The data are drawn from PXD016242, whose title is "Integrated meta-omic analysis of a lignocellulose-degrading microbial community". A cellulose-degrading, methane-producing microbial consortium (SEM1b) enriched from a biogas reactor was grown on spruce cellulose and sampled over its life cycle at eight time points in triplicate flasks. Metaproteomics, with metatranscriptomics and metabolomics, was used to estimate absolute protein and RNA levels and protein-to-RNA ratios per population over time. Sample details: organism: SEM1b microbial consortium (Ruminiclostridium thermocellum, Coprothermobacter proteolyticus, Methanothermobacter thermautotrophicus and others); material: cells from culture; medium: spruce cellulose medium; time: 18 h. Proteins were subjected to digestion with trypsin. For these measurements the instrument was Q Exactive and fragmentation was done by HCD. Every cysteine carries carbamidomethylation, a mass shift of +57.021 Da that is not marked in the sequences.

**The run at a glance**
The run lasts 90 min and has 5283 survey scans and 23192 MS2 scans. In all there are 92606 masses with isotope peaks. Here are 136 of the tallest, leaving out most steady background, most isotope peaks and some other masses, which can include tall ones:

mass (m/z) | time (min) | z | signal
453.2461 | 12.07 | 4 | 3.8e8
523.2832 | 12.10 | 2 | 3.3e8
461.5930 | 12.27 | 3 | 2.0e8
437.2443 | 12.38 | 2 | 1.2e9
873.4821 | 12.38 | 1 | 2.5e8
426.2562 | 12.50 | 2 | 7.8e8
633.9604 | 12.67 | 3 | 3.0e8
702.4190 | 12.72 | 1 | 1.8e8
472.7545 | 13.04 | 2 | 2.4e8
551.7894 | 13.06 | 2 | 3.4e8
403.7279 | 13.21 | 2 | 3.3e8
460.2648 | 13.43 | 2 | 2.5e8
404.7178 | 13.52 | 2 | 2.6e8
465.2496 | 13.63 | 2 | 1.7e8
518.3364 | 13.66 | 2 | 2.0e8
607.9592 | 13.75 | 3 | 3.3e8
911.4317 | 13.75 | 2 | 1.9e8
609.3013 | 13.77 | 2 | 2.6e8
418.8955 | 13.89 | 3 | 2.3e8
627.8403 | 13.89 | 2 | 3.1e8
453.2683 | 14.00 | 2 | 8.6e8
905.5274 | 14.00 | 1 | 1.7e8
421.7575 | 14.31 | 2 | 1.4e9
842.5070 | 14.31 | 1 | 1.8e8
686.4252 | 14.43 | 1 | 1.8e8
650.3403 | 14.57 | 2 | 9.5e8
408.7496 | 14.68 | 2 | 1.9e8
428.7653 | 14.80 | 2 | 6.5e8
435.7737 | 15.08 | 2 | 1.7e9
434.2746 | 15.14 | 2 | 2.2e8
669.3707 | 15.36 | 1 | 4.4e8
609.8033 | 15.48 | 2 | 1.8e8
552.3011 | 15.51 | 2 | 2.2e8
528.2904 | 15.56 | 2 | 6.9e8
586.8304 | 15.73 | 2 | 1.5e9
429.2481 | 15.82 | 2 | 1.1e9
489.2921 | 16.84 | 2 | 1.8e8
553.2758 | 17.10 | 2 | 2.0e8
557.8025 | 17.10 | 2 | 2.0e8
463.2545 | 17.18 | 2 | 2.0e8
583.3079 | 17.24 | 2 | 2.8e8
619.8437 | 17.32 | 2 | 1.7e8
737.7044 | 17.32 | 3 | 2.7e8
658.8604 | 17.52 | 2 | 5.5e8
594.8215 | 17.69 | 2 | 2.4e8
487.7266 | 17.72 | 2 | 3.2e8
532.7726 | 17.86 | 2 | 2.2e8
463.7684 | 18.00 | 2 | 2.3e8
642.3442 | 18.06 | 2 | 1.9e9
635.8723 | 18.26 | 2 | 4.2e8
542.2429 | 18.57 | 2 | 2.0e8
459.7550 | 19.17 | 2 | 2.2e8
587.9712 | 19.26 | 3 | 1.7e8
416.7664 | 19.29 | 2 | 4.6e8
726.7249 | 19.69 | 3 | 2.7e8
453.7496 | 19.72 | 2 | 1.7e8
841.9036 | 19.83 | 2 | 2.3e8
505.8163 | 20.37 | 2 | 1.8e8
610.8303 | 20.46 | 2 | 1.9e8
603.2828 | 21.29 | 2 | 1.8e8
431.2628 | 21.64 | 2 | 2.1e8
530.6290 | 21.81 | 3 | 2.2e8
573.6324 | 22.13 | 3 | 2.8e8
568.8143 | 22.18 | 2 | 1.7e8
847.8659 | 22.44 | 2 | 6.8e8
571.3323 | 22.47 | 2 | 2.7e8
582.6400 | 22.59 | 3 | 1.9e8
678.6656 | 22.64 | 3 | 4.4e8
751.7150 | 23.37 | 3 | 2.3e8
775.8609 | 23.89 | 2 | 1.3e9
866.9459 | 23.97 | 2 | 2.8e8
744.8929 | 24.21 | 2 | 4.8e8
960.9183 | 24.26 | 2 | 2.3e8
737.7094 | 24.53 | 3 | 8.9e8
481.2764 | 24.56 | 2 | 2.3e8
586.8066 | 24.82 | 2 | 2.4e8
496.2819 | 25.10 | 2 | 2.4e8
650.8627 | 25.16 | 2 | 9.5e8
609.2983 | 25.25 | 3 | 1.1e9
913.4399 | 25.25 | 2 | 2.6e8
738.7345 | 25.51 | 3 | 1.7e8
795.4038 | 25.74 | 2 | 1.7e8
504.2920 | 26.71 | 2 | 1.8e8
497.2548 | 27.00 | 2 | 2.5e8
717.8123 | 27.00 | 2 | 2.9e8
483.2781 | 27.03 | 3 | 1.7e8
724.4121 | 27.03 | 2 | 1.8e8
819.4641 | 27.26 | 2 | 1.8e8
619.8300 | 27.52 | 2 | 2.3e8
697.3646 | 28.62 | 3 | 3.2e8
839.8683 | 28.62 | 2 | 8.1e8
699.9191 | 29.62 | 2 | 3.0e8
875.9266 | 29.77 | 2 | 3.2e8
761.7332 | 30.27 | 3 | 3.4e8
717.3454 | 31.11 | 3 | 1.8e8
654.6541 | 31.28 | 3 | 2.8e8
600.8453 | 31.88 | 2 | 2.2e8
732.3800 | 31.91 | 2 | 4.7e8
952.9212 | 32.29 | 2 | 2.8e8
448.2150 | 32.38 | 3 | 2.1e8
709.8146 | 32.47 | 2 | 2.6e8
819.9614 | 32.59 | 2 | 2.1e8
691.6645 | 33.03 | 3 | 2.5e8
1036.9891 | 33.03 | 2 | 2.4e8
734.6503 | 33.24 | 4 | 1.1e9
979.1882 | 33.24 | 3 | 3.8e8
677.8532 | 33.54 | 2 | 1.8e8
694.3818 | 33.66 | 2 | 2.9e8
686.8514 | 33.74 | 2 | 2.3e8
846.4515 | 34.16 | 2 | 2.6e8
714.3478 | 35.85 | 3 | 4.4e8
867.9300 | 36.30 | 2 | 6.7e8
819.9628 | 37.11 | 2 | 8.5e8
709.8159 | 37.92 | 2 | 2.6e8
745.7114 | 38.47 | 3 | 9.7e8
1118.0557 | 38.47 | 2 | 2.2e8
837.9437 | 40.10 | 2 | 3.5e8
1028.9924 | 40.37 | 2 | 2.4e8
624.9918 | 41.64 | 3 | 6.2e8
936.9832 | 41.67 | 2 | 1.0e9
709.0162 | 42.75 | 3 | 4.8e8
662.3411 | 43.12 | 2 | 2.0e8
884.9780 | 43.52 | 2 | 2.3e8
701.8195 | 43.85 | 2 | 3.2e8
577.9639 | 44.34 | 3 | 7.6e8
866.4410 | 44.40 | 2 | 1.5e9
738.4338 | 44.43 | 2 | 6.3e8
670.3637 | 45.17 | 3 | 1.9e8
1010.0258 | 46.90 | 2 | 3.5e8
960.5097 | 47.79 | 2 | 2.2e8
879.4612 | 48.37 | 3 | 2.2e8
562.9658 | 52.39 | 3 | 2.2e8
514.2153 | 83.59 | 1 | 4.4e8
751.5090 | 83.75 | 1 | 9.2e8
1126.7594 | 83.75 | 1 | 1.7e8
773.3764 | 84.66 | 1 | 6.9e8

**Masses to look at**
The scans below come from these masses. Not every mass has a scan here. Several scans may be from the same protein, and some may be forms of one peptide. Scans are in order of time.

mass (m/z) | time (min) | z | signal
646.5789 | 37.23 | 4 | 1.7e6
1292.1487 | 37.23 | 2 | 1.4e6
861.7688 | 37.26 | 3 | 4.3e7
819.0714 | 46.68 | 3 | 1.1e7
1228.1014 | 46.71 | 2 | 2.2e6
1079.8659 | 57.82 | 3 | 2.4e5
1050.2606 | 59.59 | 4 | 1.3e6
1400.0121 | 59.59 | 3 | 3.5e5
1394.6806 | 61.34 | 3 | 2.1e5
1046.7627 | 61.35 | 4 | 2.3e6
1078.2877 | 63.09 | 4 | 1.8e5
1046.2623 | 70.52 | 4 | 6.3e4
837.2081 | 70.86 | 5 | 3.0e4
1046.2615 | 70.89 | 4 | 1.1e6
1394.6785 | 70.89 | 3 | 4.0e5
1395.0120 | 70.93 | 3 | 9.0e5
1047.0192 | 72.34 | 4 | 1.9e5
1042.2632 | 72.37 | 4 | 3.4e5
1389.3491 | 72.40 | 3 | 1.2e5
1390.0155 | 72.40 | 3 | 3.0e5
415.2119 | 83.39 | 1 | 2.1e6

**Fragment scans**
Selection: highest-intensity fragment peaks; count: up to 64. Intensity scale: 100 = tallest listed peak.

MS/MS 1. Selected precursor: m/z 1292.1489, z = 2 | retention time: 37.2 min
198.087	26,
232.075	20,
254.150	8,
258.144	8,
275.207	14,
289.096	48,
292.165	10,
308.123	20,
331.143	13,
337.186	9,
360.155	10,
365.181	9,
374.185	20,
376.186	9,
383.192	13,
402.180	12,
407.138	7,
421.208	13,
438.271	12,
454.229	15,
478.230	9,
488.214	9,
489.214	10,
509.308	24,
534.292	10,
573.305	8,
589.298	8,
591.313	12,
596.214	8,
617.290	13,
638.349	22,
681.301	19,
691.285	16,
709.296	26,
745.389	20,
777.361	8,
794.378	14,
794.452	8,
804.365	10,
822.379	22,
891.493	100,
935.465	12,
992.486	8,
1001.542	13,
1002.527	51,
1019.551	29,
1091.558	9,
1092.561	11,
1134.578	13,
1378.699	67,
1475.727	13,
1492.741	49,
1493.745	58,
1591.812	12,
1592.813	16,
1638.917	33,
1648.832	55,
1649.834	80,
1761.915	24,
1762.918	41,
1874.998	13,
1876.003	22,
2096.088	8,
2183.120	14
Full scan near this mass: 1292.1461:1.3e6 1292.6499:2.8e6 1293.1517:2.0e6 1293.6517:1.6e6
Top hit: ACGISGYLLGVNPFDQPGVEAYKK
Chance of being right: 99%
Close rivals: none in contention
From: Glucose-6-phosphate isomerase (pgi, A3DBX9, Acetivibrio thermocellus)
Labelled peaks: {"y2": 275.207, "y3": 438.271, "y4": 509.308, "y5": 638.349, "y8": 891.493, "y9": 1019.551, "y10": 1134.578, "y12": 1378.699, "y13": 1492.741, "y14": 1591.812, "y15": 1648.832, "y16": 1761.915, "y17": 1874.998, "b2": 232.075, "b3": 289.096, "b4": 402.180, "b5": 489.214, "b7": 709.296, "b8": 822.379, "b9": 935.465, "b10": 992.486, "b11": 1091.558, "y9-18": 1001.542, "y9-17": 1002.527, "y13-17": 1475.727, "b7-18": 691.285, "b8-18": 804.365, "a4": 374.185, "a7": 681.301, "int(PGV)": 254.150, "int(GIS)": 258.144, "int(YK)": 292.165, "int(SGY)": 308.123, "int(CGI)": 331.143, "int(PFD)": 360.155, "int(PGVE)": 383.192, "int(ISGY)": 421.208, "int(PGVEA)": 454.229, "int(PFDQ)": 488.214, "int(PGVEAY)": 617.290, "b11 M+1": 1092.561, "y13 M+1": 1493.745, "y14 M+1": 1592.813, "y15 M+1": 1649.834, "y16 M+1": 1762.918, "y17 M+1": 1876.003}

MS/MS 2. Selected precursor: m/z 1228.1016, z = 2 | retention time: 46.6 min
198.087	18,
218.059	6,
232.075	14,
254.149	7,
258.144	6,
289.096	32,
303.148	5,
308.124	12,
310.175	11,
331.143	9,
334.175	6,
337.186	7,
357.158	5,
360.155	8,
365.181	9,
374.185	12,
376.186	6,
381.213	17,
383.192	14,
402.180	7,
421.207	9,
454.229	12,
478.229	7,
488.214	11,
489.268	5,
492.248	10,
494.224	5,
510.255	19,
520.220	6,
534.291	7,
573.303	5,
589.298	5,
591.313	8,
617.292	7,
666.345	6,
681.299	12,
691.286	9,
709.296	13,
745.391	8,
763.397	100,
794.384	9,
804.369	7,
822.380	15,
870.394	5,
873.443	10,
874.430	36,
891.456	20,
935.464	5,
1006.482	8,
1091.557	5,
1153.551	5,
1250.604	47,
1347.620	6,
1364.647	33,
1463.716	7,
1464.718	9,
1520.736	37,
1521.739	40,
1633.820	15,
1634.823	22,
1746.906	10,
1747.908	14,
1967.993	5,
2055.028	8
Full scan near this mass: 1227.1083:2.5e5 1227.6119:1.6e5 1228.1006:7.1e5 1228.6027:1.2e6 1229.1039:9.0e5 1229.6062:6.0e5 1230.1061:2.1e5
Relative to scan 1, the neutral mass is about 128.09 Da lighter. Recurring here: scan 1's b2, b3, b4, b7, b8, b9 and b11. Moved by the same mass: that scan's y3 to 310.175 (y2 here), y4 to 381.213 (y3 here), y5 to 510.255 (y4 here), y8 to 763.397 (y7 here), y9 to 891.456 (y8 here).
Top hit: ACGISGYLLGVNPFDQPGVEAYK
Chance of being right: 99%
Close rivals: none in contention
From: Glucose-6-phosphate isomerase (pgi, A3DBX9, Acetivibrio thermocellus)
Labelled peaks: {"y2": 310.175, "y3": 381.213, "y4": 510.255, "y6": 666.345, "y7": 763.397, "y8": 891.456, "y9": 1006.482, "y10": 1153.551, "y11": 1250.604, "y12": 1364.647, "y13": 1463.716, "y14": 1520.736, "y15": 1633.820, "y16": 1746.906, "b2": 232.075, "b3": 289.096, "b4": 402.180, "b7": 709.296, "b8": 822.380, "b9": 935.464, "b11": 1091.557, "y4-18": 492.248, "y5-18": 591.313, "y7-18": 745.391, "y8-18": 873.443, "y8-17": 874.430, "y11-17(2+)": 617.292, "y12-17": 1347.620, "b7-18": 691.286, "b8-18": 804.369, "a4": 374.185, "a7": 681.299, "a8": 794.384, "int(CG)": 218.059, "int(PGV)": 254.149, "int(GIS)": 258.144, "int(SGY)": 308.124, "int(CGI)": 331.143, "int(GYL)": 334.175, "int(PFD)": 360.155, "int(PGVE)": 383.192, "int(ISGY)": 421.207, "int(PGVEA)": 454.229, "int(PFDQ)": 488.214, "y13 M+1": 1464.718, "y14 M+1": 1521.739, "y15 M+1": 1634.823, "y16 M+1": 1747.908}

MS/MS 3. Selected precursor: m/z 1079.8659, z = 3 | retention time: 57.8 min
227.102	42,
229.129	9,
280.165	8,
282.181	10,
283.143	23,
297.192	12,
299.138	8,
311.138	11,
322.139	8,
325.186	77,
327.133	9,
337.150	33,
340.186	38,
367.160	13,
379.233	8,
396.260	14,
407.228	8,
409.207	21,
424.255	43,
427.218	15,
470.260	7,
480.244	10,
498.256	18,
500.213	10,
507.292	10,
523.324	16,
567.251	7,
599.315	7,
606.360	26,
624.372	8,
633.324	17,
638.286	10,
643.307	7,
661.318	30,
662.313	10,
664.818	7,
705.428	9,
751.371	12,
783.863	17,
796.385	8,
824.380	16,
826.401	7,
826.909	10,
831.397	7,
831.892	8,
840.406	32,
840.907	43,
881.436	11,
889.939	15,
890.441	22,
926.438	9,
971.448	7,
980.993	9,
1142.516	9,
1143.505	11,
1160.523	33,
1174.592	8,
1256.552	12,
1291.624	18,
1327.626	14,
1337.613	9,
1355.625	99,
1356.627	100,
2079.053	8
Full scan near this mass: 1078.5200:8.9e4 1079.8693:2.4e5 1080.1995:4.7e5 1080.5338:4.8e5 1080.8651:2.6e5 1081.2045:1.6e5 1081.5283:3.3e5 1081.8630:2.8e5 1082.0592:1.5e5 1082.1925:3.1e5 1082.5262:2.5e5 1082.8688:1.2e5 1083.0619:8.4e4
Top hit: AM[Oxidation]EGTVLAHTDGGVPNLVVTVPELSAYYFGN
Chance of being right: 85%
Close rivals: none in contention
From: Glucose-6-phosphate isomerase (pgi, A3DBX9, Acetivibrio thermocellus)
Labelled peaks: {"y3": 337.150, "y4": 500.213, "y10": 1160.523, "b9": 926.438, "b11": 1142.516, "b13": 1256.552, "b14": 1355.625, "b16(2+)": 783.863, "b17(2+)": 840.406, "b18(2+)": 889.939, "y10-17": 1143.505, "y20-17": 2079.053, "b14-64": 1291.624, "b14-18": 1337.613, "b17-18(2+)": 831.397, "b17-17(2+)": 831.892, "b20-18(2+)": 980.993, "a14": 1327.626, "int(SAY)": 322.139, "int(PNL)": 325.186, "int(PEL)": 340.186, "int(VPNL)": 424.255, "int(TVPE)": 427.218, "int(PELSA)": 498.256, "int(PNLVV)": 523.324, "int(PNLVVT)": 624.372, "int(PELSAY)": 661.318, "b17(2+) M+1": 840.907, "b18(2+) M+1": 890.441, "b14 M+1": 1356.627}

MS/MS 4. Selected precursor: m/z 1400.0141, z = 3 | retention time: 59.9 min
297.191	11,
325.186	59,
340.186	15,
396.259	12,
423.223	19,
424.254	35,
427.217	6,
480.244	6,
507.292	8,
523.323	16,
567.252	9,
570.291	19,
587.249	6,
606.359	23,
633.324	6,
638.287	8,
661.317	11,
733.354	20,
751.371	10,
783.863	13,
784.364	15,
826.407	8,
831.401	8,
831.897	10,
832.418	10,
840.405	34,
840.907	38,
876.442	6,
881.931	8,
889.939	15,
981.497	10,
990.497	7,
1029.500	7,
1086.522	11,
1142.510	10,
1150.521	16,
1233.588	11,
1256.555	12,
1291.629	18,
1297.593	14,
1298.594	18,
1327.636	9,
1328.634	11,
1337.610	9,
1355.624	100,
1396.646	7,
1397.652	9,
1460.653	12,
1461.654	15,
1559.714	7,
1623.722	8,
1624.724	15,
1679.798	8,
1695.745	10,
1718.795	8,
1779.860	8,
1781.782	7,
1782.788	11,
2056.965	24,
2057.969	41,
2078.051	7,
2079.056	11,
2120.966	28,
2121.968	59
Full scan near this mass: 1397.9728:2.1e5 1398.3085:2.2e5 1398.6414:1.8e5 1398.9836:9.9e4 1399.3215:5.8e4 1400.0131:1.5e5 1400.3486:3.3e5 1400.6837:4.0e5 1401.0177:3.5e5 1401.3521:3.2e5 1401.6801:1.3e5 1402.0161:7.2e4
Relative to scan 3, this peptide measures about 960.44 Da heavier. Recurring here: that scan's b11, b13, b14, b16(2+), b17(2+) and b18(2+). Moved by the same mass: scan 3's y3 to 1297.593 (y10 here), y4 to 1460.653 (y11 here), y10 to 2120.966 (y17 here).
Top hit: AM[Oxidation]EGTVLAHTDGGVPNLVVTVPELSAYYFGNM[Oxidation]VYFFEK
Chance of being right: 90%
Close rivals: none in contention
From: Glucose-6-phosphate isomerase (pgi, A3DBX9, Acetivibrio thermocellus)
Labelled peaks: {"y3": 423.223, "y4": 570.291, "y5": 733.354, "y6": 832.418, "y9": 1150.521, "y10": 1297.593, "y11": 1460.653, "y12": 1623.722, "y14": 1781.782, "y17": 2120.966, "b11": 1142.510, "b13": 1256.555, "b14": 1355.624, "b16(2+)": 783.863, "b17": 1679.798, "b17(2+)": 840.405, "b18(2+)": 889.939, "b21": 2078.051, "y8-64": 1029.500, "y9-64": 1086.522, "y9-17(2+)": 567.252, "y10-64": 1233.588, "y11-64": 1396.646, "y12-64": 1559.714, "y17-64": 2056.965, "b6-18": 587.249, "b14-64": 1291.629, "b14-18": 1337.610, "b17-18(2+)": 831.401, "b17-17(2+)": 831.897, "a14": 1327.636, "int(PNL)": 325.186, "int(PEL)": 340.186, "int(VPNL)": 424.254, "int(TVPE)": 427.217, "int(PNLVV)": 523.323, "int(PELSAY)": 661.317, "b16(2+) M+1": 784.364, "b17(2+) M+1": 840.907, "y10 M+1": 1298.594, "a14 M+1": 1328.634, "y11-64 M+1": 1397.652, "y11 M+1": 1461.654, "y12 M+1": 1624.724, "y14 M+1": 1782.788, "y17-64 M+1": 2057.969, "b21 M+1": 2079.056, "y17 M+1": 2121.968}

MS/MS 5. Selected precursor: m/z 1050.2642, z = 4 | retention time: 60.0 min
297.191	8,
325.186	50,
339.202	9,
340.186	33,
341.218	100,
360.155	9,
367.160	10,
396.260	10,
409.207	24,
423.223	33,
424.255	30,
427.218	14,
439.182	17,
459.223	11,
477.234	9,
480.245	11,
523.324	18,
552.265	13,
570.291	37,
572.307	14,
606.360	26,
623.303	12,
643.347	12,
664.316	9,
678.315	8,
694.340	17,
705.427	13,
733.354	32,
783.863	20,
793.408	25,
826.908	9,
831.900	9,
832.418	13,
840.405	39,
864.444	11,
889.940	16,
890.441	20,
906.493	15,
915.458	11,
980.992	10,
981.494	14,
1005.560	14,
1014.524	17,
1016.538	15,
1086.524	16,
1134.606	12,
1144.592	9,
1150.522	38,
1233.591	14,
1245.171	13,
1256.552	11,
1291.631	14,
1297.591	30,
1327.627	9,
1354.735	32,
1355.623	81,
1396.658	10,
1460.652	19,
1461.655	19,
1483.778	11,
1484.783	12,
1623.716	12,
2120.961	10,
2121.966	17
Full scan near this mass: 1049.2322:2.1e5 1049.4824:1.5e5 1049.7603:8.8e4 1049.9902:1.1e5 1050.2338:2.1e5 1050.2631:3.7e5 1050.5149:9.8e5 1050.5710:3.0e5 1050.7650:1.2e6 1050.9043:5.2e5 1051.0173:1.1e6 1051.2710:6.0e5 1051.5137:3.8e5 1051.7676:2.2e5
The same neutral mass as scan 4, in a different charge state and at about the same time. The peaks in common include that scan's y4, y5, y6, y9, y10, y11, y12 and y17.
Top hit: AM[Oxidation]EGTVLAHTDGGVPNLVVTVPELSAYYFGNM[Oxidation]VYFFEK
Chance of being right: 90%
Close rivals: none in contention
From: Glucose-6-phosphate isomerase (pgi, A3DBX9, Acetivibrio thermocellus)
Labelled peaks: {"y3": 423.223, "y4": 570.291, "y5": 733.354, "y6": 832.418, "y9": 1150.522, "y10": 1297.591, "y11": 1460.652, "y12": 1623.716, "y17": 2120.961, "b13": 1256.552, "b14": 1355.623, "b14(2+)": 678.315, "b16(2+)": 783.863, "b17(2+)": 840.405, "b18(2+)": 889.940, "y7-64": 915.458, "y9-64": 1086.524, "y10-64": 1233.591, "y11-64": 1396.658, "b14-64": 1291.631, "b17-17(2+)": 831.900, "b20-18(2+)": 980.992, "a14": 1327.627, "int(PNL)": 325.186, "int(PEL)": 340.186, "int(VPNL)": 424.255, "int(TVPE)": 427.218, "int(PNLVV)": 523.324, "b18(2+) M+1": 890.441, "b20-18(2+) M+1": 981.494, "y11 M+1": 1461.655, "y17 M+1": 2121.966}

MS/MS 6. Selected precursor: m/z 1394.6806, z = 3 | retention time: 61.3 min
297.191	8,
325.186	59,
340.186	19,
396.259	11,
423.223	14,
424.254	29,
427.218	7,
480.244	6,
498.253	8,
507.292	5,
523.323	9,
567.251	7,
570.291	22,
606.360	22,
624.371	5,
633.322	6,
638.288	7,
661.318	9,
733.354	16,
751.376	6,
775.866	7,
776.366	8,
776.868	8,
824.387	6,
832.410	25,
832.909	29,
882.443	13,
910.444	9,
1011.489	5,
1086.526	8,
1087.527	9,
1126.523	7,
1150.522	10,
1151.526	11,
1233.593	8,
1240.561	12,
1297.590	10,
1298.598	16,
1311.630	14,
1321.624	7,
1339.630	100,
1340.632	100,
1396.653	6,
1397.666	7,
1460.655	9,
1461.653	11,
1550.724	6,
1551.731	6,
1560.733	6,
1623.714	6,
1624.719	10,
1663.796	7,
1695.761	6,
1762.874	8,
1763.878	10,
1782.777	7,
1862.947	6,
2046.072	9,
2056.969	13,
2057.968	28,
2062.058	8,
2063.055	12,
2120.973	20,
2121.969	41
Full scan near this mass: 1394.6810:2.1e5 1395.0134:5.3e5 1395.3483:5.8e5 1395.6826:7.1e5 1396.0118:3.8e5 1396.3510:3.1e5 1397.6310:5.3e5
Against scan 4, the neutral mass is about 16.00 Da lighter. The peaks in common include that scan's y3, y4, y5, y9, y10, y11, y12 and y17. Shifted by that mass, divided by the ion's charge: that scan's b11 to 1126.523, b13 to 1240.561, b14 to 1339.630, b16(2+) to 775.866, b17 to 1663.796.
Top hit: AMEGTVLAHTDGGVPNLVVTVPELSAYYFGNM[Oxidation]VYFFEK
Chance of being right: 90%
Close rivals: none in contention
From: Glucose-6-phosphate isomerase (pgi, A3DBX9, Acetivibrio thermocellus)
Labelled peaks: {"y3": 423.223, "y4": 570.291, "y5": 733.354, "y9": 1150.522, "y10": 1297.590, "y11": 1460.655, "y12": 1623.714, "y17": 2120.973, "b9": 910.444, "b10": 1011.489, "b11": 1126.523, "b13": 1240.561, "b14": 1339.630, "b16": 1550.724, "b16(2+)": 775.866, "b17": 1663.796, "b18": 1762.874, "b21": 2062.058, "y9-64": 1086.526, "y9-17(2+)": 567.251, "y10-64": 1233.593, "y11-64": 1396.653, "y17-64": 2056.969, "b14-18": 1321.624, "b14-18(2+)": 661.318, "a9": 882.443, "a14": 1311.630, "int(PNL)": 325.186, "int(PEL)": 340.186, "int(VPNL)": 424.254, "int(TVPE)": 427.218, "int(PELSA)": 498.253, "int(PNLVV)": 523.323, "int(PNLVVT)": 624.371, "b16(2+) M+1": 776.366, "b16(2+) M+2": 776.868, "y9-64 M+1": 1087.527, "y9 M+1": 1151.526, "y10 M+1": 1298.598, "b14 M+1": 1340.632, "y11-64 M+1": 1397.666, "y11 M+1": 1461.653, "b16 M+1": 1551.731, "y12 M+1": 1624.719, "b18 M+1": 1763.878, "y17-64 M+1": 2057.968, "b21 M+1": 2063.055, "y17 M+1": 2121.969}

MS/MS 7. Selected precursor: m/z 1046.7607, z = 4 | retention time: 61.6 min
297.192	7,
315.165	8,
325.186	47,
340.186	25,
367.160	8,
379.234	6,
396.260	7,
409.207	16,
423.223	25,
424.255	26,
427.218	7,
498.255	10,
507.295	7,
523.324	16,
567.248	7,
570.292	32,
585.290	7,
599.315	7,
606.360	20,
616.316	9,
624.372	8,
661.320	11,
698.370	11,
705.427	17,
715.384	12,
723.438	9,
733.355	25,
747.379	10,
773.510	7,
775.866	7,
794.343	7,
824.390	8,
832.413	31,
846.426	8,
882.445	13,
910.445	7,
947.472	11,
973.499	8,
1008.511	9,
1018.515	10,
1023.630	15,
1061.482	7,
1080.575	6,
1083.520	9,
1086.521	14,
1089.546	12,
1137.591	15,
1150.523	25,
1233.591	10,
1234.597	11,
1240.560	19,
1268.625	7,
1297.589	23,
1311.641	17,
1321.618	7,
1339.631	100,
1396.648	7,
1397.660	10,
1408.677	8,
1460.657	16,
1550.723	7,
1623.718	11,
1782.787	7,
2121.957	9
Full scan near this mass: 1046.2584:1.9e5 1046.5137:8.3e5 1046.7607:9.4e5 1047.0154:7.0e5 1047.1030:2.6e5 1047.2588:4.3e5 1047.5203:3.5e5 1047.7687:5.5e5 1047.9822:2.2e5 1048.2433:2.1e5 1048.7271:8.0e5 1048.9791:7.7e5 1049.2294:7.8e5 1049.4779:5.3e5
Top hit: AMEGTVLAHTDGGVPNLVVTVPELSAYYFGNM[Oxidation]VYFFEK selected as M+2
Chance of being right: 85%
Close rivals: none in contention
From: Glucose-6-phosphate isomerase (pgi, A3DBX9, Acetivibrio thermocellus)
Labelled peaks: {"y3": 423.223, "y4": 570.292, "y5": 733.355, "y9": 1150.523, "y10": 1297.589, "y11": 1460.657, "y12": 1623.718, "b9": 910.445, "b13": 1240.560, "b14": 1339.631, "b16": 1550.723, "b16(2+)": 775.866, "y9-64": 1086.521, "y9-17(2+)": 567.248, "y10-64": 1233.591, "y11-64": 1396.648, "b14-18": 1321.618, "b14-18(2+)": 661.320, "a9": 882.445, "a14": 1311.641, "int(PNL)": 325.186, "int(PEL)": 340.186, "int(VPNL)": 424.255, "int(TVPE)": 427.218, "int(PELSA)": 498.255, "int(PNLVV)": 523.324, "int(PNLVVT)": 624.372, "y10-64 M+1": 1234.597, "y11-64 M+1": 1397.660}

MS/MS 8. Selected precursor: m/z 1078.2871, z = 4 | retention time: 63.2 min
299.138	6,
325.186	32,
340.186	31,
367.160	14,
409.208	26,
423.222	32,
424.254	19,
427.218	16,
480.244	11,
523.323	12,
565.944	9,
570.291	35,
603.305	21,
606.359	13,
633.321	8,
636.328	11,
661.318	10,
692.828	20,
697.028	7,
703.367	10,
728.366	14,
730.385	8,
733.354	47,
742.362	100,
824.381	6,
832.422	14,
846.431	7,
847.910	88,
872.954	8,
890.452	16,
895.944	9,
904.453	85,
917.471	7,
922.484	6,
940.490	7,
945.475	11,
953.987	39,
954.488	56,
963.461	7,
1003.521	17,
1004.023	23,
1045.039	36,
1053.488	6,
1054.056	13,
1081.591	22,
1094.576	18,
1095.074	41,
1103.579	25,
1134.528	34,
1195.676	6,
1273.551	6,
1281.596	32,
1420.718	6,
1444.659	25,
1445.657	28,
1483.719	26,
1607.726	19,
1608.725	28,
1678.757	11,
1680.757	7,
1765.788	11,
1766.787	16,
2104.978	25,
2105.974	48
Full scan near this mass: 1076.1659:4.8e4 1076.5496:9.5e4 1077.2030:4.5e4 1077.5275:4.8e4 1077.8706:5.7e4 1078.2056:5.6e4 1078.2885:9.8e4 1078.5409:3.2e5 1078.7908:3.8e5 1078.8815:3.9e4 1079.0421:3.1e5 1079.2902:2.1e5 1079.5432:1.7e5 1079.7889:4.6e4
Compared with scan 5, this peptide measures about 112.09 Da heavier. Shared peaks include that scan's y3, y4 and y6.
Top hit: KAM[Oxidation]EGTVLAHTDGGVPNLVVTVPELSAYYFGNMVYFFEK
Chance of being right: 99%
Close rivals: none in contention
From: Glucose-6-phosphate isomerase (pgi, A3DBX9, Acetivibrio thermocellus)
Labelled peaks: {"y3": 423.222, "y4": 570.291, "y6": 832.422, "y7": 963.461, "y9": 1134.528, "y10": 1281.596, "y11": 1444.659, "y12": 1607.726, "y13": 1678.757, "y14": 1765.788, "y17": 2104.978, "b7": 733.354, "b8": 846.431, "b9": 917.471, "b14(2+)": 692.828, "b15": 1483.719, "b15(2+)": 742.362, "b17(2+)": 847.910, "b18(2+)": 904.453, "b18(3+)": 603.305, "b19(2+)": 953.987, "b19(3+)": 636.328, "b20(2+)": 1003.521, "b22(2+)": 1103.579, "b18-17(2+)": 895.944, "b19-17(2+)": 945.475, "b21-18(2+)": 1045.039, "b22-18(2+)": 1094.576, "b22-17(2+)": 1095.074, "int(PNL)": 325.186, "int(PEL)": 340.186, "int(VPNL)": 424.254, "int(TVPE)": 427.218, "int(PNLVV)": 523.323, "int(PELSAY)": 661.318, "b19(2+) M+1": 954.488, "b20(2+) M+1": 1004.023, "y11 M+1": 1445.657, "y12 M+1": 1608.725, "y14 M+1": 1766.787, "y17 M+1": 2105.974}

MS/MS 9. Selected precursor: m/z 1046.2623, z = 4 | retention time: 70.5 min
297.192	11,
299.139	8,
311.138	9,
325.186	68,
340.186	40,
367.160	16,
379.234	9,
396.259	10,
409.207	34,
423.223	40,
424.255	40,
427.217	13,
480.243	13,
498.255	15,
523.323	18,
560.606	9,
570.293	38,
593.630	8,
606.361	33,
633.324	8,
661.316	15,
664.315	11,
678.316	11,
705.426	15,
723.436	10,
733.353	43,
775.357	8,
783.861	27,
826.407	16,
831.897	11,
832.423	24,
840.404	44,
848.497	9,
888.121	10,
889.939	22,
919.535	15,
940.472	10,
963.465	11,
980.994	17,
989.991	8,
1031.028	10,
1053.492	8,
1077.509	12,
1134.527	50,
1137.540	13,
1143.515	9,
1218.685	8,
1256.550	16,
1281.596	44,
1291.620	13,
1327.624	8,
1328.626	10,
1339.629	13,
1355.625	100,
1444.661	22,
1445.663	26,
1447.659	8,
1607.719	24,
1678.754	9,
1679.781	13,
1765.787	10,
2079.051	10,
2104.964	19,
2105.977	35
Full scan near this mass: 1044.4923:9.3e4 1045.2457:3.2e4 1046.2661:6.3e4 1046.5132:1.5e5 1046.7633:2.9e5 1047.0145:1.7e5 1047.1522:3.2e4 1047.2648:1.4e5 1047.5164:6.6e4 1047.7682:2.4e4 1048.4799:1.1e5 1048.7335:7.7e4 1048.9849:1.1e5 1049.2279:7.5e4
Same neutral mass as scan 6, in a different charge state, but 9 min later. A modification may sit on another residue here, which would move the fragments between the two sites. Recurring here: that scan's y3, y4 and y5.
Top hit: AM[Oxidation]EGTVLAHTDGGVPNLVVTVPELSAYYFGNMVYFFEK
Chance of being right: 99%
Close rivals: none in contention
From: Glucose-6-phosphate isomerase (pgi, A3DBX9, Acetivibrio thermocellus)
Labelled peaks: {"y3": 423.223, "y4": 570.293, "y5": 733.353, "y6": 832.423, "y7": 963.465, "y8": 1077.509, "y9": 1134.527, "y10": 1281.596, "y11": 1444.661, "y12": 1607.719, "y13": 1678.754, "y14": 1765.787, "y17": 2104.964, "b13": 1256.550, "b14": 1355.625, "b14(2+)": 678.316, "b16(2+)": 783.861, "b17(2+)": 840.404, "b18(2+)": 889.939, "b20(2+)": 989.991, "b14-64": 1291.620, "b16-17(2+)": 775.357, "b17-17(2+)": 831.897, "b20-18(2+)": 980.994, "b21-17(2+)": 1031.028, "a14": 1327.624, "int(YF)": 311.138, "int(PNL)": 325.186, "int(PEL)": 340.186, "int(VPNL)": 424.255, "int(TVPE)": 427.217, "int(PELSA)": 498.255, "int(PNLVV)": 523.323, "int(PELSAY)": 661.316, "a14 M+1": 1328.626, "y11 M+1": 1445.663, "y17 M+1": 2105.977}

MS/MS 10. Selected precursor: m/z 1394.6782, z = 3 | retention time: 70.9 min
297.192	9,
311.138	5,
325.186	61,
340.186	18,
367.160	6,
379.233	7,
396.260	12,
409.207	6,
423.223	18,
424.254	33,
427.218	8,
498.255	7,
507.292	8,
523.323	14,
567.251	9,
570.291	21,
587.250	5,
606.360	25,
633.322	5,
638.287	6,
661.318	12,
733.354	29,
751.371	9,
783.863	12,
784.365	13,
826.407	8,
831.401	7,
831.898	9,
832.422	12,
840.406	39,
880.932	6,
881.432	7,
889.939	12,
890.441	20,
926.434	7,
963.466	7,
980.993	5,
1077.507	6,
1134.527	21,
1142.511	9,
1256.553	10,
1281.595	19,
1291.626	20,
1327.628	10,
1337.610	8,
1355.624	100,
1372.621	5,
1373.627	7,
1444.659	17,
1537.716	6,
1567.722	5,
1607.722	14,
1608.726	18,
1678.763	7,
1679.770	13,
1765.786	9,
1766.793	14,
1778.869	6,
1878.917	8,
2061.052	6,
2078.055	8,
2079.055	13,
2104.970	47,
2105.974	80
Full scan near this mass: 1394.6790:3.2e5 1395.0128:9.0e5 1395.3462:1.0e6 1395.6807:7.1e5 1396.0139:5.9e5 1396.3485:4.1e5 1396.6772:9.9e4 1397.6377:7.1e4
The same precursor as scan 6, but 10 min later. A modification may sit on another residue here, which would move the fragments between the two sites. Shared peaks include scan 6's y3, y4 and y5.
Top hit: AM[Oxidation]EGTVLAHTDGGVPNLVVTVPELSAYYFGNMVYFFEK
Chance of being right: 99%
Close rivals: none in contention
From: Glucose-6-phosphate isomerase (pgi, A3DBX9, Acetivibrio thermocellus)
Labelled peaks: {"y3": 423.223, "y4": 570.291, "y5": 733.354, "y6": 832.422, "y7": 963.466, "y8": 1077.507, "y9": 1134.527, "y10": 1281.595, "y11": 1444.659, "y12": 1607.722, "y13": 1678.763, "y14": 1765.786, "y17": 2104.970, "b9": 926.434, "b11": 1142.511, "b13": 1256.553, "b14": 1355.624, "b16(2+)": 783.863, "b17(2+)": 840.406, "b18": 1778.869, "b18(2+)": 889.939, "b21": 2078.055, "b6-18": 587.250, "b14-64": 1291.626, "b14-18": 1337.610, "b17-18(2+)": 831.401, "b17-17(2+)": 831.898, "b18-18(2+)": 880.932, "b18-17(2+)": 881.432, "b20-18(2+)": 980.993, "a14": 1327.628, "int(YF)": 311.138, "int(PNL)": 325.186, "int(PEL)": 340.186, "int(VPNL)": 424.254, "int(TVPE)": 427.218, "int(PELSA)": 498.255, "int(PNLVV)": 523.323, "int(PELSAY)": 661.318, "b16(2+) M+1": 784.365, "b18(2+) M+1": 890.441, "y12 M+1": 1608.726, "y13 M+1": 1679.770, "y14 M+1": 1766.793, "b21 M+1": 2079.055, "y17 M+1": 2105.974}

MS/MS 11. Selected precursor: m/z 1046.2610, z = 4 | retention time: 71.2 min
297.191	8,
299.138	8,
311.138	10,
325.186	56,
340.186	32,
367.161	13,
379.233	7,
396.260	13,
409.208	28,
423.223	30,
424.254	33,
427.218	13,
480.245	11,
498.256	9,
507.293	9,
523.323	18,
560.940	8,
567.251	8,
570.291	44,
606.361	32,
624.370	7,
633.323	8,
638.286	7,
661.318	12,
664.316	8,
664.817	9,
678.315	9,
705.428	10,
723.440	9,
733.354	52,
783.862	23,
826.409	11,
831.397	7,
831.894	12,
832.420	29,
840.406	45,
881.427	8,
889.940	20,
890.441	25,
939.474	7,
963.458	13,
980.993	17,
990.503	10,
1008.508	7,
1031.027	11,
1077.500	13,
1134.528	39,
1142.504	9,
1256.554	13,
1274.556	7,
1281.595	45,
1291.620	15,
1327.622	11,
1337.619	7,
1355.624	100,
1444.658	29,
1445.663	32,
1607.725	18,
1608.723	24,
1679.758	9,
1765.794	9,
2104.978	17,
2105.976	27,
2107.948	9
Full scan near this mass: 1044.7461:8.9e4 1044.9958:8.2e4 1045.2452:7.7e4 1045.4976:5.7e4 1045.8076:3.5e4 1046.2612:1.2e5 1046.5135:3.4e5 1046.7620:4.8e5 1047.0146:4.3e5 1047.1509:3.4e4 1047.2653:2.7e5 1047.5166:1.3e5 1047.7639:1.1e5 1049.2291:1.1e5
The same neutral mass as scan 10, at another charge and at about the same time. The peaks in common include that scan's y7, y8, y9, y10, y11, y12, y14 and y17.
Top hit: AM[Oxidation]EGTVLAHTDGGVPNLVVTVPELSAYYFGNMVYFFEK
Chance of being right: 99%
Close rivals: none in contention
From: Glucose-6-phosphate isomerase (pgi, A3DBX9, Acetivibrio thermocellus)
Labelled peaks: {"y3": 423.223, "y4": 570.291, "y5": 733.354, "y6": 832.420, "y7": 963.458, "y8": 1077.500, "y9": 1134.528, "y10": 1281.595, "y11": 1444.658, "y12": 1607.725, "y14": 1765.794, "y17": 2104.978, "b11": 1142.504, "b13": 1256.554, "b14": 1355.624, "b14(2+)": 678.315, "b16(2+)": 783.862, "b17(2+)": 840.406, "b18(2+)": 889.940, "b19(2+)": 939.474, "b14-64": 1291.620, "b14-18": 1337.619, "b17-18(2+)": 831.397, "b17-17(2+)": 831.894, "b18-17(2+)": 881.427, "b20-18(2+)": 980.993, "b21-17(2+)": 1031.027, "a14": 1327.622, "int(YF)": 311.138, "int(PNL)": 325.186, "int(PEL)": 340.186, "int(VPNL)": 424.254, "int(TVPE)": 427.218, "int(PELSA)": 498.256, "int(PNLVV)": 523.323, "int(PNLVVT)": 624.370, "int(PELSAY)": 661.318, "b18(2+) M+1": 890.441, "y11 M+1": 1445.663, "y12 M+1": 1608.723, "y17 M+1": 2105.976}

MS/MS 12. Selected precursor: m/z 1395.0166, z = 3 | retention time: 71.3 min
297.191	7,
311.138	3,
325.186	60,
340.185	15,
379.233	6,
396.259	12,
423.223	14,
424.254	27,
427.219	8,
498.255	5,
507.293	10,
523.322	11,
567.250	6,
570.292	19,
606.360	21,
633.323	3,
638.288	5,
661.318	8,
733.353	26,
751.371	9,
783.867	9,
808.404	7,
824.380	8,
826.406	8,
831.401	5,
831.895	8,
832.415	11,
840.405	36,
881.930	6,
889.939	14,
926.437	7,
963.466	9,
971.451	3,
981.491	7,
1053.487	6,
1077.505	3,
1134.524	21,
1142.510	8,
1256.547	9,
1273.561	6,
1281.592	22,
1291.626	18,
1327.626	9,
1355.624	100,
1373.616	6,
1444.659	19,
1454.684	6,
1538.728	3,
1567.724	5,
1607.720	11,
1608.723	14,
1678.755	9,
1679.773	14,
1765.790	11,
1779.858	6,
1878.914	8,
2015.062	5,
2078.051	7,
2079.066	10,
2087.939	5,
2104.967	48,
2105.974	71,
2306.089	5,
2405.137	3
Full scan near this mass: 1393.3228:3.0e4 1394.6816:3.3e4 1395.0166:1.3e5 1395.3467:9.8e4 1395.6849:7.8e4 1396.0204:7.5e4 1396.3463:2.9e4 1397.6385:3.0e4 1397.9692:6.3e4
Top hit: AM[Oxidation]EGTVLAHTDGGVPNLVVTVPELSAYYFGNMVYFFEK selected as M+1
Chance of being right: 95%
Close rivals: none in contention
From: Glucose-6-phosphate isomerase (pgi, A3DBX9, Acetivibrio thermocellus)
Labelled peaks: {"y3": 423.223, "y4": 570.292, "y5": 733.353, "y6": 832.415, "y7": 963.466, "y8": 1077.505, "y9": 1134.524, "y10": 1281.592, "y11": 1444.659, "y12": 1607.720, "y13": 1678.755, "y14": 1765.790, "y17": 2104.967, "b9": 926.437, "b11": 1142.510, "b13": 1256.547, "b14": 1355.624, "b16(2+)": 783.867, "b17(2+)": 840.405, "b18(2+)": 889.939, "b21": 2078.051, "y17-17": 2087.939, "b14-64": 1291.626, "b17-18(2+)": 831.401, "b17-17(2+)": 831.895, "b20-17(2+)": 981.491, "a14": 1327.626, "int(YF)": 311.138, "int(PNL)": 325.186, "int(PEL)": 340.185, "int(VPNL)": 424.254, "int(TVPE)": 427.219, "int(PELSA)": 498.255, "int(PNLVV)": 523.322, "int(PELSAY)": 661.318, "y12 M+1": 1608.723, "b21 M+1": 2079.066, "y17 M+1": 2105.974}

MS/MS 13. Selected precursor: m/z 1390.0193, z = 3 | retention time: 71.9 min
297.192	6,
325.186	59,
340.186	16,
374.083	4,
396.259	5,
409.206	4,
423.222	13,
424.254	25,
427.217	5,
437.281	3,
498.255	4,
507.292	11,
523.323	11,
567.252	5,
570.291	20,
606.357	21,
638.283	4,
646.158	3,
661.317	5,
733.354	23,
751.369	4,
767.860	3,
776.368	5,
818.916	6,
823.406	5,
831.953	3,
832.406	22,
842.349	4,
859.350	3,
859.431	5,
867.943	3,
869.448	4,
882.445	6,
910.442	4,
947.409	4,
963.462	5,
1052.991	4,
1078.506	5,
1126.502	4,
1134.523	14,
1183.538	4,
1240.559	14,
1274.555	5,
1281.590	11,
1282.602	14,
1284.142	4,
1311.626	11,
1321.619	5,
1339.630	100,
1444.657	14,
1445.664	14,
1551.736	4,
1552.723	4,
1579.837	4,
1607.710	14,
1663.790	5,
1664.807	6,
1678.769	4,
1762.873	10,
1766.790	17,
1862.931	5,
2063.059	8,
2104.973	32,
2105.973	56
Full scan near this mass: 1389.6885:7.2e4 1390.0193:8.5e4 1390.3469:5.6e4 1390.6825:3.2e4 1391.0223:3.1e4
Top hit: AMEGTVLAHTDGGVPNLVVTVPELSAYYFGNMVYFFEK selected as M+2
Chance of being right: 85%
Close rivals: none in contention
From: Glucose-6-phosphate isomerase (pgi, A3DBX9, Acetivibrio thermocellus)
Labelled peaks: {"y3": 423.222, "y4": 570.291, "y5": 733.354, "y7": 963.462, "y9": 1134.523, "y10": 1281.590, "y11": 1444.657, "y12": 1607.710, "y13": 1678.769, "y17": 2104.973, "y17(2+)": 1052.991, "b9": 910.442, "b12": 1183.538, "b13": 1240.559, "b14": 1339.630, "b17(2+)": 832.406, "b18": 1762.873, "b14-18": 1321.619, "b14-18(2+)": 661.317, "b17-18(2+)": 823.406, "a9": 882.445, "a14": 1311.626, "int(PNL)": 325.186, "int(PEL)": 340.186, "int(VPNL)": 424.254, "int(TVPE)": 427.217, "int(PELSA)": 498.255, "int(PNLVV)": 523.323, "y10 M+1": 1282.602, "y11 M+1": 1445.664, "y17 M+1": 2105.973}

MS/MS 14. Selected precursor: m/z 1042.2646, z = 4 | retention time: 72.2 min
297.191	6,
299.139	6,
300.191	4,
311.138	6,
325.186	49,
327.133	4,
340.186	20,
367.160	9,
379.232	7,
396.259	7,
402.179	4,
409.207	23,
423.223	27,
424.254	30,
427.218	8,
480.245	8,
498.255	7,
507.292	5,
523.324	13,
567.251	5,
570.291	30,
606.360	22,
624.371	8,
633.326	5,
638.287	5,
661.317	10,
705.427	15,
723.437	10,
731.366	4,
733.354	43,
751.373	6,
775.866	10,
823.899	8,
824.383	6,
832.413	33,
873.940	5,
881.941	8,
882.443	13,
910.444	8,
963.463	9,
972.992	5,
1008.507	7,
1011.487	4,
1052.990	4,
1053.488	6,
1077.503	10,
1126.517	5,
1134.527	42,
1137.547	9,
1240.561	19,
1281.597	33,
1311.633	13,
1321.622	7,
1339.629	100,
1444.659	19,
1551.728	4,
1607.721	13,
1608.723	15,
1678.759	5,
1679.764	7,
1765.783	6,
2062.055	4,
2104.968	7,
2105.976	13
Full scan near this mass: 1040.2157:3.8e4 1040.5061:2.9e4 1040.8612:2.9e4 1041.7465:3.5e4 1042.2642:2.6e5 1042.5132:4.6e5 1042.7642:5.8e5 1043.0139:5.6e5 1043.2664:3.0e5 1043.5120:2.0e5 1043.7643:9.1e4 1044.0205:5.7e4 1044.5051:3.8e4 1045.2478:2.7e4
Against scan 10, the neutral mass is about 15.98 Da lighter. The peaks in common include scan 10's y8, y9, y10, y11, y12, y13, y14 and y17. Moved by the same mass, divided by the ion's charge: scan 10's b9 to 910.444, b11 to 1126.517, b13 to 1240.561, b14 to 1339.629, b16(2+) to 775.866.
Top hit: AMEGTVLAHTDGGVPNLVVTVPELSAYYFGNMVYFFEK
Chance of being right: 99%
Close rivals: none in contention
From: Glucose-6-phosphate isomerase (pgi, A3DBX9, Acetivibrio thermocellus)
Labelled peaks: {"y3": 423.223, "y4": 570.291, "y5": 733.354, "y7": 963.463, "y8": 1077.503, "y9": 1134.527, "y10": 1281.597, "y11": 1444.659, "y12": 1607.721, "y13": 1678.759, "y14": 1765.783, "y17": 2104.968, "y17(2+)": 1052.990, "b9": 910.444, "b10": 1011.487, "b11": 1126.517, "b13": 1240.561, "b14": 1339.629, "b16(2+)": 775.866, "b18(2+)": 881.941, "b21": 2062.055, "b14-18": 1321.622, "b14-18(2+)": 661.317, "b17-17(2+)": 823.899, "b20-18(2+)": 972.992, "a9": 882.443, "a14": 1311.633, "int(YY-28)": 299.139, "int(VVT)": 300.191, "int(YF)": 311.138, "int(PNL)": 325.186, "int(YY)": 327.133, "int(PEL)": 340.186, "int(GNMV)": 402.179, "int(VPNL)": 424.254, "int(TVPE)": 427.218, "int(PELSA)": 498.255, "int(PNLVV)": 523.324, "int(PNLVVT)": 624.371, "y17(2+) M+1": 1053.488, "y12 M+1": 1608.723, "y13 M+1": 1679.764, "y17 M+1": 2105.976}

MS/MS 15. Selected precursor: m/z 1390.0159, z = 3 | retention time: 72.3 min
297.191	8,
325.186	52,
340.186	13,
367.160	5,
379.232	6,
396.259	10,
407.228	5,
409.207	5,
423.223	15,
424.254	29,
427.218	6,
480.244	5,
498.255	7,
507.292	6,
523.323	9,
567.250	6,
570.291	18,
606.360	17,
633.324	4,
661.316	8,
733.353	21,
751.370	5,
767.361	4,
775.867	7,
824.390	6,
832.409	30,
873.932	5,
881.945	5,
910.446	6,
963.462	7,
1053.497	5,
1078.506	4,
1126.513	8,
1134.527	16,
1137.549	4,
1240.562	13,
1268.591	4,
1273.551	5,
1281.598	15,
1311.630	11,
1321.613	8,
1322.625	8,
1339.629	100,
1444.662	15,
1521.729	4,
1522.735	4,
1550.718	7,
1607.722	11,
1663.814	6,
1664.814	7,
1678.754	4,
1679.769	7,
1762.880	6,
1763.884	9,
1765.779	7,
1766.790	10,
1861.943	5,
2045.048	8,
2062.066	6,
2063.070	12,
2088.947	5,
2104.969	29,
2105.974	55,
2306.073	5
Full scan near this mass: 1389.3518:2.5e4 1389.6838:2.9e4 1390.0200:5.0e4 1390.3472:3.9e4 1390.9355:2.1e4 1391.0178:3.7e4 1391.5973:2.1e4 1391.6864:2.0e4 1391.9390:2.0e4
Top hit: AMEGTVLAHTDGGVPNLVVTVPELSAYYFGNMVYFFEK selected as M+2
Chance of being right: 99%
Close rivals: none in contention
From: Glucose-6-phosphate isomerase (pgi, A3DBX9, Acetivibrio thermocellus)
Labelled peaks: {"y3": 423.223, "y4": 570.291, "y5": 733.353, "y7": 963.462, "y9": 1134.527, "y10": 1281.598, "y11": 1444.662, "y12": 1607.722, "y13": 1678.754, "y14": 1765.779, "y17": 2104.969, "b9": 910.446, "b11": 1126.513, "b13": 1240.562, "b14": 1339.629, "b16": 1550.718, "b16(2+)": 775.867, "b17": 1663.814, "b18": 1762.880, "b18(2+)": 881.945, "b19": 1861.943, "b21": 2062.066, "b14-18": 1321.613, "b14-18(2+)": 661.316, "b16-17(2+)": 767.361, "b21-17": 2045.048, "a14": 1311.630, "a16": 1522.735, "int(PNL)": 325.186, "int(PEL)": 340.186, "int(VPNL)": 424.254, "int(TVPE)": 427.218, "int(PELSA)": 498.255, "int(PNLVV)": 523.323, "b14-18 M+1": 1322.625, "b17 M+1": 1664.814, "y13 M+1": 1679.769, "b18 M+1": 1763.884, "y14 M+1": 1766.790, "b21 M+1": 2063.070, "y17 M+1": 2105.974}

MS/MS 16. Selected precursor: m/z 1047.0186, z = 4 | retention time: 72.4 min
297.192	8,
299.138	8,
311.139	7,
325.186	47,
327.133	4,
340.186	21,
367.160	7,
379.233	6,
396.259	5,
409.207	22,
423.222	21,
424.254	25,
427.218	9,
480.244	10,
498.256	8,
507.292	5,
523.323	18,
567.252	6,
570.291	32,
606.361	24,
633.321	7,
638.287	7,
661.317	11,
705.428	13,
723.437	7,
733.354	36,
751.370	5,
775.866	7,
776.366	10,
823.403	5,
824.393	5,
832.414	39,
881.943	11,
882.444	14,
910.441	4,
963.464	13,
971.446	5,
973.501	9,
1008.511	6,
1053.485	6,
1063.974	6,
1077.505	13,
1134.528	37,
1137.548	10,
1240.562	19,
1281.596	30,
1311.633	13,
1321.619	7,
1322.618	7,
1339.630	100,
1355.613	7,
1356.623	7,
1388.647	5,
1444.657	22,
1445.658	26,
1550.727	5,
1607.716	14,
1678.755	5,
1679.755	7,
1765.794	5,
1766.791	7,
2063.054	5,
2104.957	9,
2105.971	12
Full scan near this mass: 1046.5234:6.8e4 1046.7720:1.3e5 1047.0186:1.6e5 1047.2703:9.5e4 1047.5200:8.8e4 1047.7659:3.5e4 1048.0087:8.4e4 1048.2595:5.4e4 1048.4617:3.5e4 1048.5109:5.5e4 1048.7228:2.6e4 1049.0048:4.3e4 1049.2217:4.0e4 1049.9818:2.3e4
Top hit: AMEGTVLAHTDGGVPNLVVTVP[Oxidation]ELSAYYFGNMVYFFEK selected as M+3
Chance of being right: 90%
Close rivals: none in contention
From: Glucose-6-phosphate isomerase (pgi, A3DBX9, Acetivibrio thermocellus)
Labelled peaks: {"y3": 423.222, "y4": 570.291, "y5": 733.354, "y7": 963.464, "y8": 1077.505, "y9": 1134.528, "y10": 1281.596, "y11": 1444.657, "y12": 1607.716, "y13": 1678.755, "y14": 1765.794, "b9": 910.441, "b13": 1240.562, "b14": 1339.630, "b16": 1550.727, "b16(2+)": 775.866, "b18(2+)": 881.943, "b14-18": 1321.619, "b14-18(2+)": 661.317, "b17-18(2+)": 823.403, "a9": 882.444, "a14": 1311.633, "int(YY-28)": 299.138, "int(YF)": 311.139, "int(PNL)": 325.186, "int(YY)": 327.133, "int(VPNL)": 424.254, "int(PNLVV)": 523.323, "b16(2+) M+1": 776.366, "b14-18 M+1": 1322.618, "y11 M+1": 1445.658, "y13 M+1": 1679.755, "y14 M+1": 1766.791}

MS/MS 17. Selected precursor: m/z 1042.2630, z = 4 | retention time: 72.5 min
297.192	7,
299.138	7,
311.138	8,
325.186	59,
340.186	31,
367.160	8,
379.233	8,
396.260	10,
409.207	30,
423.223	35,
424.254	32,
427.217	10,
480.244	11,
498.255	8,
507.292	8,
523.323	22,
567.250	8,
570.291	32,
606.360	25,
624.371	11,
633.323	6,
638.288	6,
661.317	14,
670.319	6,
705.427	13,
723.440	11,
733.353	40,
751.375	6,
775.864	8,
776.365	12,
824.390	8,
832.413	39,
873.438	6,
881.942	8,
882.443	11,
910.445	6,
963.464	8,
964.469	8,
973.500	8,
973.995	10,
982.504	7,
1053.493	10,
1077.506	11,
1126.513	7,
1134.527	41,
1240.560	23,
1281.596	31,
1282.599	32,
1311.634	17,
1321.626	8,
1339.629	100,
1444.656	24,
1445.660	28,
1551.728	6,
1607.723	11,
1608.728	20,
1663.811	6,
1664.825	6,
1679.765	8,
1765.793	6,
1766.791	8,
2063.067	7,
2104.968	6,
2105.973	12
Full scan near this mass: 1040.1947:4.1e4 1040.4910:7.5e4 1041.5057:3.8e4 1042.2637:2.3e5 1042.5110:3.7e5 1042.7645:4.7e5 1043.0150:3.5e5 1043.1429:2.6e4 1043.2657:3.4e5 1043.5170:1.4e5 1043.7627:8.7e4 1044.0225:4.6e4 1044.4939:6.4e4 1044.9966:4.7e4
Same precursor as scan 14 and at about the same time. Recurring here: that scan's y7, y8, y9, y10, y11, y12, y14 and y17.
Top hit: AMEGTVLAHTDGGVPNLVVTVPELSAYYFGNMVYFFEK
Chance of being right: 99%
Close rivals: none in contention
From: Glucose-6-phosphate isomerase (pgi, A3DBX9, Acetivibrio thermocellus)
Labelled peaks: {"y3": 423.223, "y4": 570.291, "y5": 733.353, "y7": 963.464, "y8": 1077.506, "y9": 1134.527, "y10": 1281.596, "y11": 1444.656, "y12": 1607.723, "y14": 1765.793, "y17": 2104.968, "b9": 910.445, "b11": 1126.513, "b13": 1240.560, "b14": 1339.629, "b14(2+)": 670.319, "b16(2+)": 775.864, "b17": 1663.811, "b18(2+)": 881.942, "b14-18": 1321.626, "b14-18(2+)": 661.317, "a9": 882.443, "a14": 1311.634, "int(YF)": 311.138, "int(PNL)": 325.186, "int(PEL)": 340.186, "int(VPNL)": 424.254, "int(TVPE)": 427.217, "int(PELSA)": 498.255, "int(PNLVV)": 523.323, "int(PNLVVT)": 624.371, "b16(2+) M+1": 776.365, "y7 M+1": 964.469, "y10 M+1": 1282.599, "y11 M+1": 1445.660, "y12 M+1": 1608.728, "b17 M+1": 1664.825, "y14 M+1": 1766.791, "y17 M+1": 2105.973}

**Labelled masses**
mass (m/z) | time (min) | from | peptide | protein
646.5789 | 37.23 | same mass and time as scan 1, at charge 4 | ACGISGYLLGVNPFDQPGVEAYKK | pgi
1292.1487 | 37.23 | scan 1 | ACGISGYLLGVNPFDQPGVEAYKK | pgi
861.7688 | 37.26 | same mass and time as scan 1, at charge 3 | ACGISGYLLGVNPFDQPGVEAYKK | pgi
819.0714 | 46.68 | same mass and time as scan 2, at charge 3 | ACGISGYLLGVNPFDQPGVEAYK | pgi
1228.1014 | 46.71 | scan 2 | ACGISGYLLGVNPFDQPGVEAYK | pgi
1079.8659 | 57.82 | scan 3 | AM[Oxidation]EGTVLAHTDGGVPNLVVTVPELSAYYFGN | pgi
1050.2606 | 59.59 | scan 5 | AM[Oxidation]EGTVLAHTDGGVPNLVVTVPELSAYYFGNM[Oxidation]VYFFEK | pgi
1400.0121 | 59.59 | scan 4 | AM[Oxidation]EGTVLAHTDGGVPNLVVTVPELSAYYFGNM[Oxidation]VYFFEK | pgi
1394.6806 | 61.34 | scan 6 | AMEGTVLAHTDGGVPNLVVTVPELSAYYFGNM[Oxidation]VYFFEK | pgi
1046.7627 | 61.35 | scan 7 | AMEGTVLAHTDGGVPNLVVTVPELSAYYFGNM[Oxidation]VYFFEK selected as M+2 | pgi
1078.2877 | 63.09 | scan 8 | KAM[Oxidation]EGTVLAHTDGGVPNLVVTVPELSAYYFGNMVYFFEK | pgi
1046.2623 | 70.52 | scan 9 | AM[Oxidation]EGTVLAHTDGGVPNLVVTVPELSAYYFGNMVYFFEK | pgi
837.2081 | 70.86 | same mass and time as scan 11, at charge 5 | AM[Oxidation]EGTVLAHTDGGVPNLVVTVPELSAYYFGNMVYFFEK | pgi
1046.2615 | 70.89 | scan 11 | AM[Oxidation]EGTVLAHTDGGVPNLVVTVPELSAYYFGNMVYFFEK | pgi
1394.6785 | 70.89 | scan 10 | AM[Oxidation]EGTVLAHTDGGVPNLVVTVPELSAYYFGNMVYFFEK | pgi
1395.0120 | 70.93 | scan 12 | AM[Oxidation]EGTVLAHTDGGVPNLVVTVPELSAYYFGNMVYFFEK selected as M+1 | pgi
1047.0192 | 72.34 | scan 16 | AMEGTVLAHTDGGVPNLVVTVP[Oxidation]ELSAYYFGNMVYFFEK selected as M+3 | pgi
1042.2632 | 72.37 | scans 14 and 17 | AMEGTVLAHTDGGVPNLVVTVPELSAYYFGNMVYFFEK | pgi
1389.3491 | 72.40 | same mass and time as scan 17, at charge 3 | AMEGTVLAHTDGGVPNLVVTVPELSAYYFGNMVYFFEK | pgi
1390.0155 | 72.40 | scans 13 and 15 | AMEGTVLAHTDGGVPNLVVTVPELSAYYFGNMVYFFEK selected as M+2 | pgi
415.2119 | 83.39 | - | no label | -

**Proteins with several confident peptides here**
- Scans 1, 2, 3, 4, 5, 6, 7, 8, 9, 10, 11, 12, 13, 14, 15, 16 and 17: 5 peptides of Glucose-6-phosphate isomerase (pgi, A3DBX9, Acetivibrio thermocellus). These scans cover residues 364-426 of its 448 residues.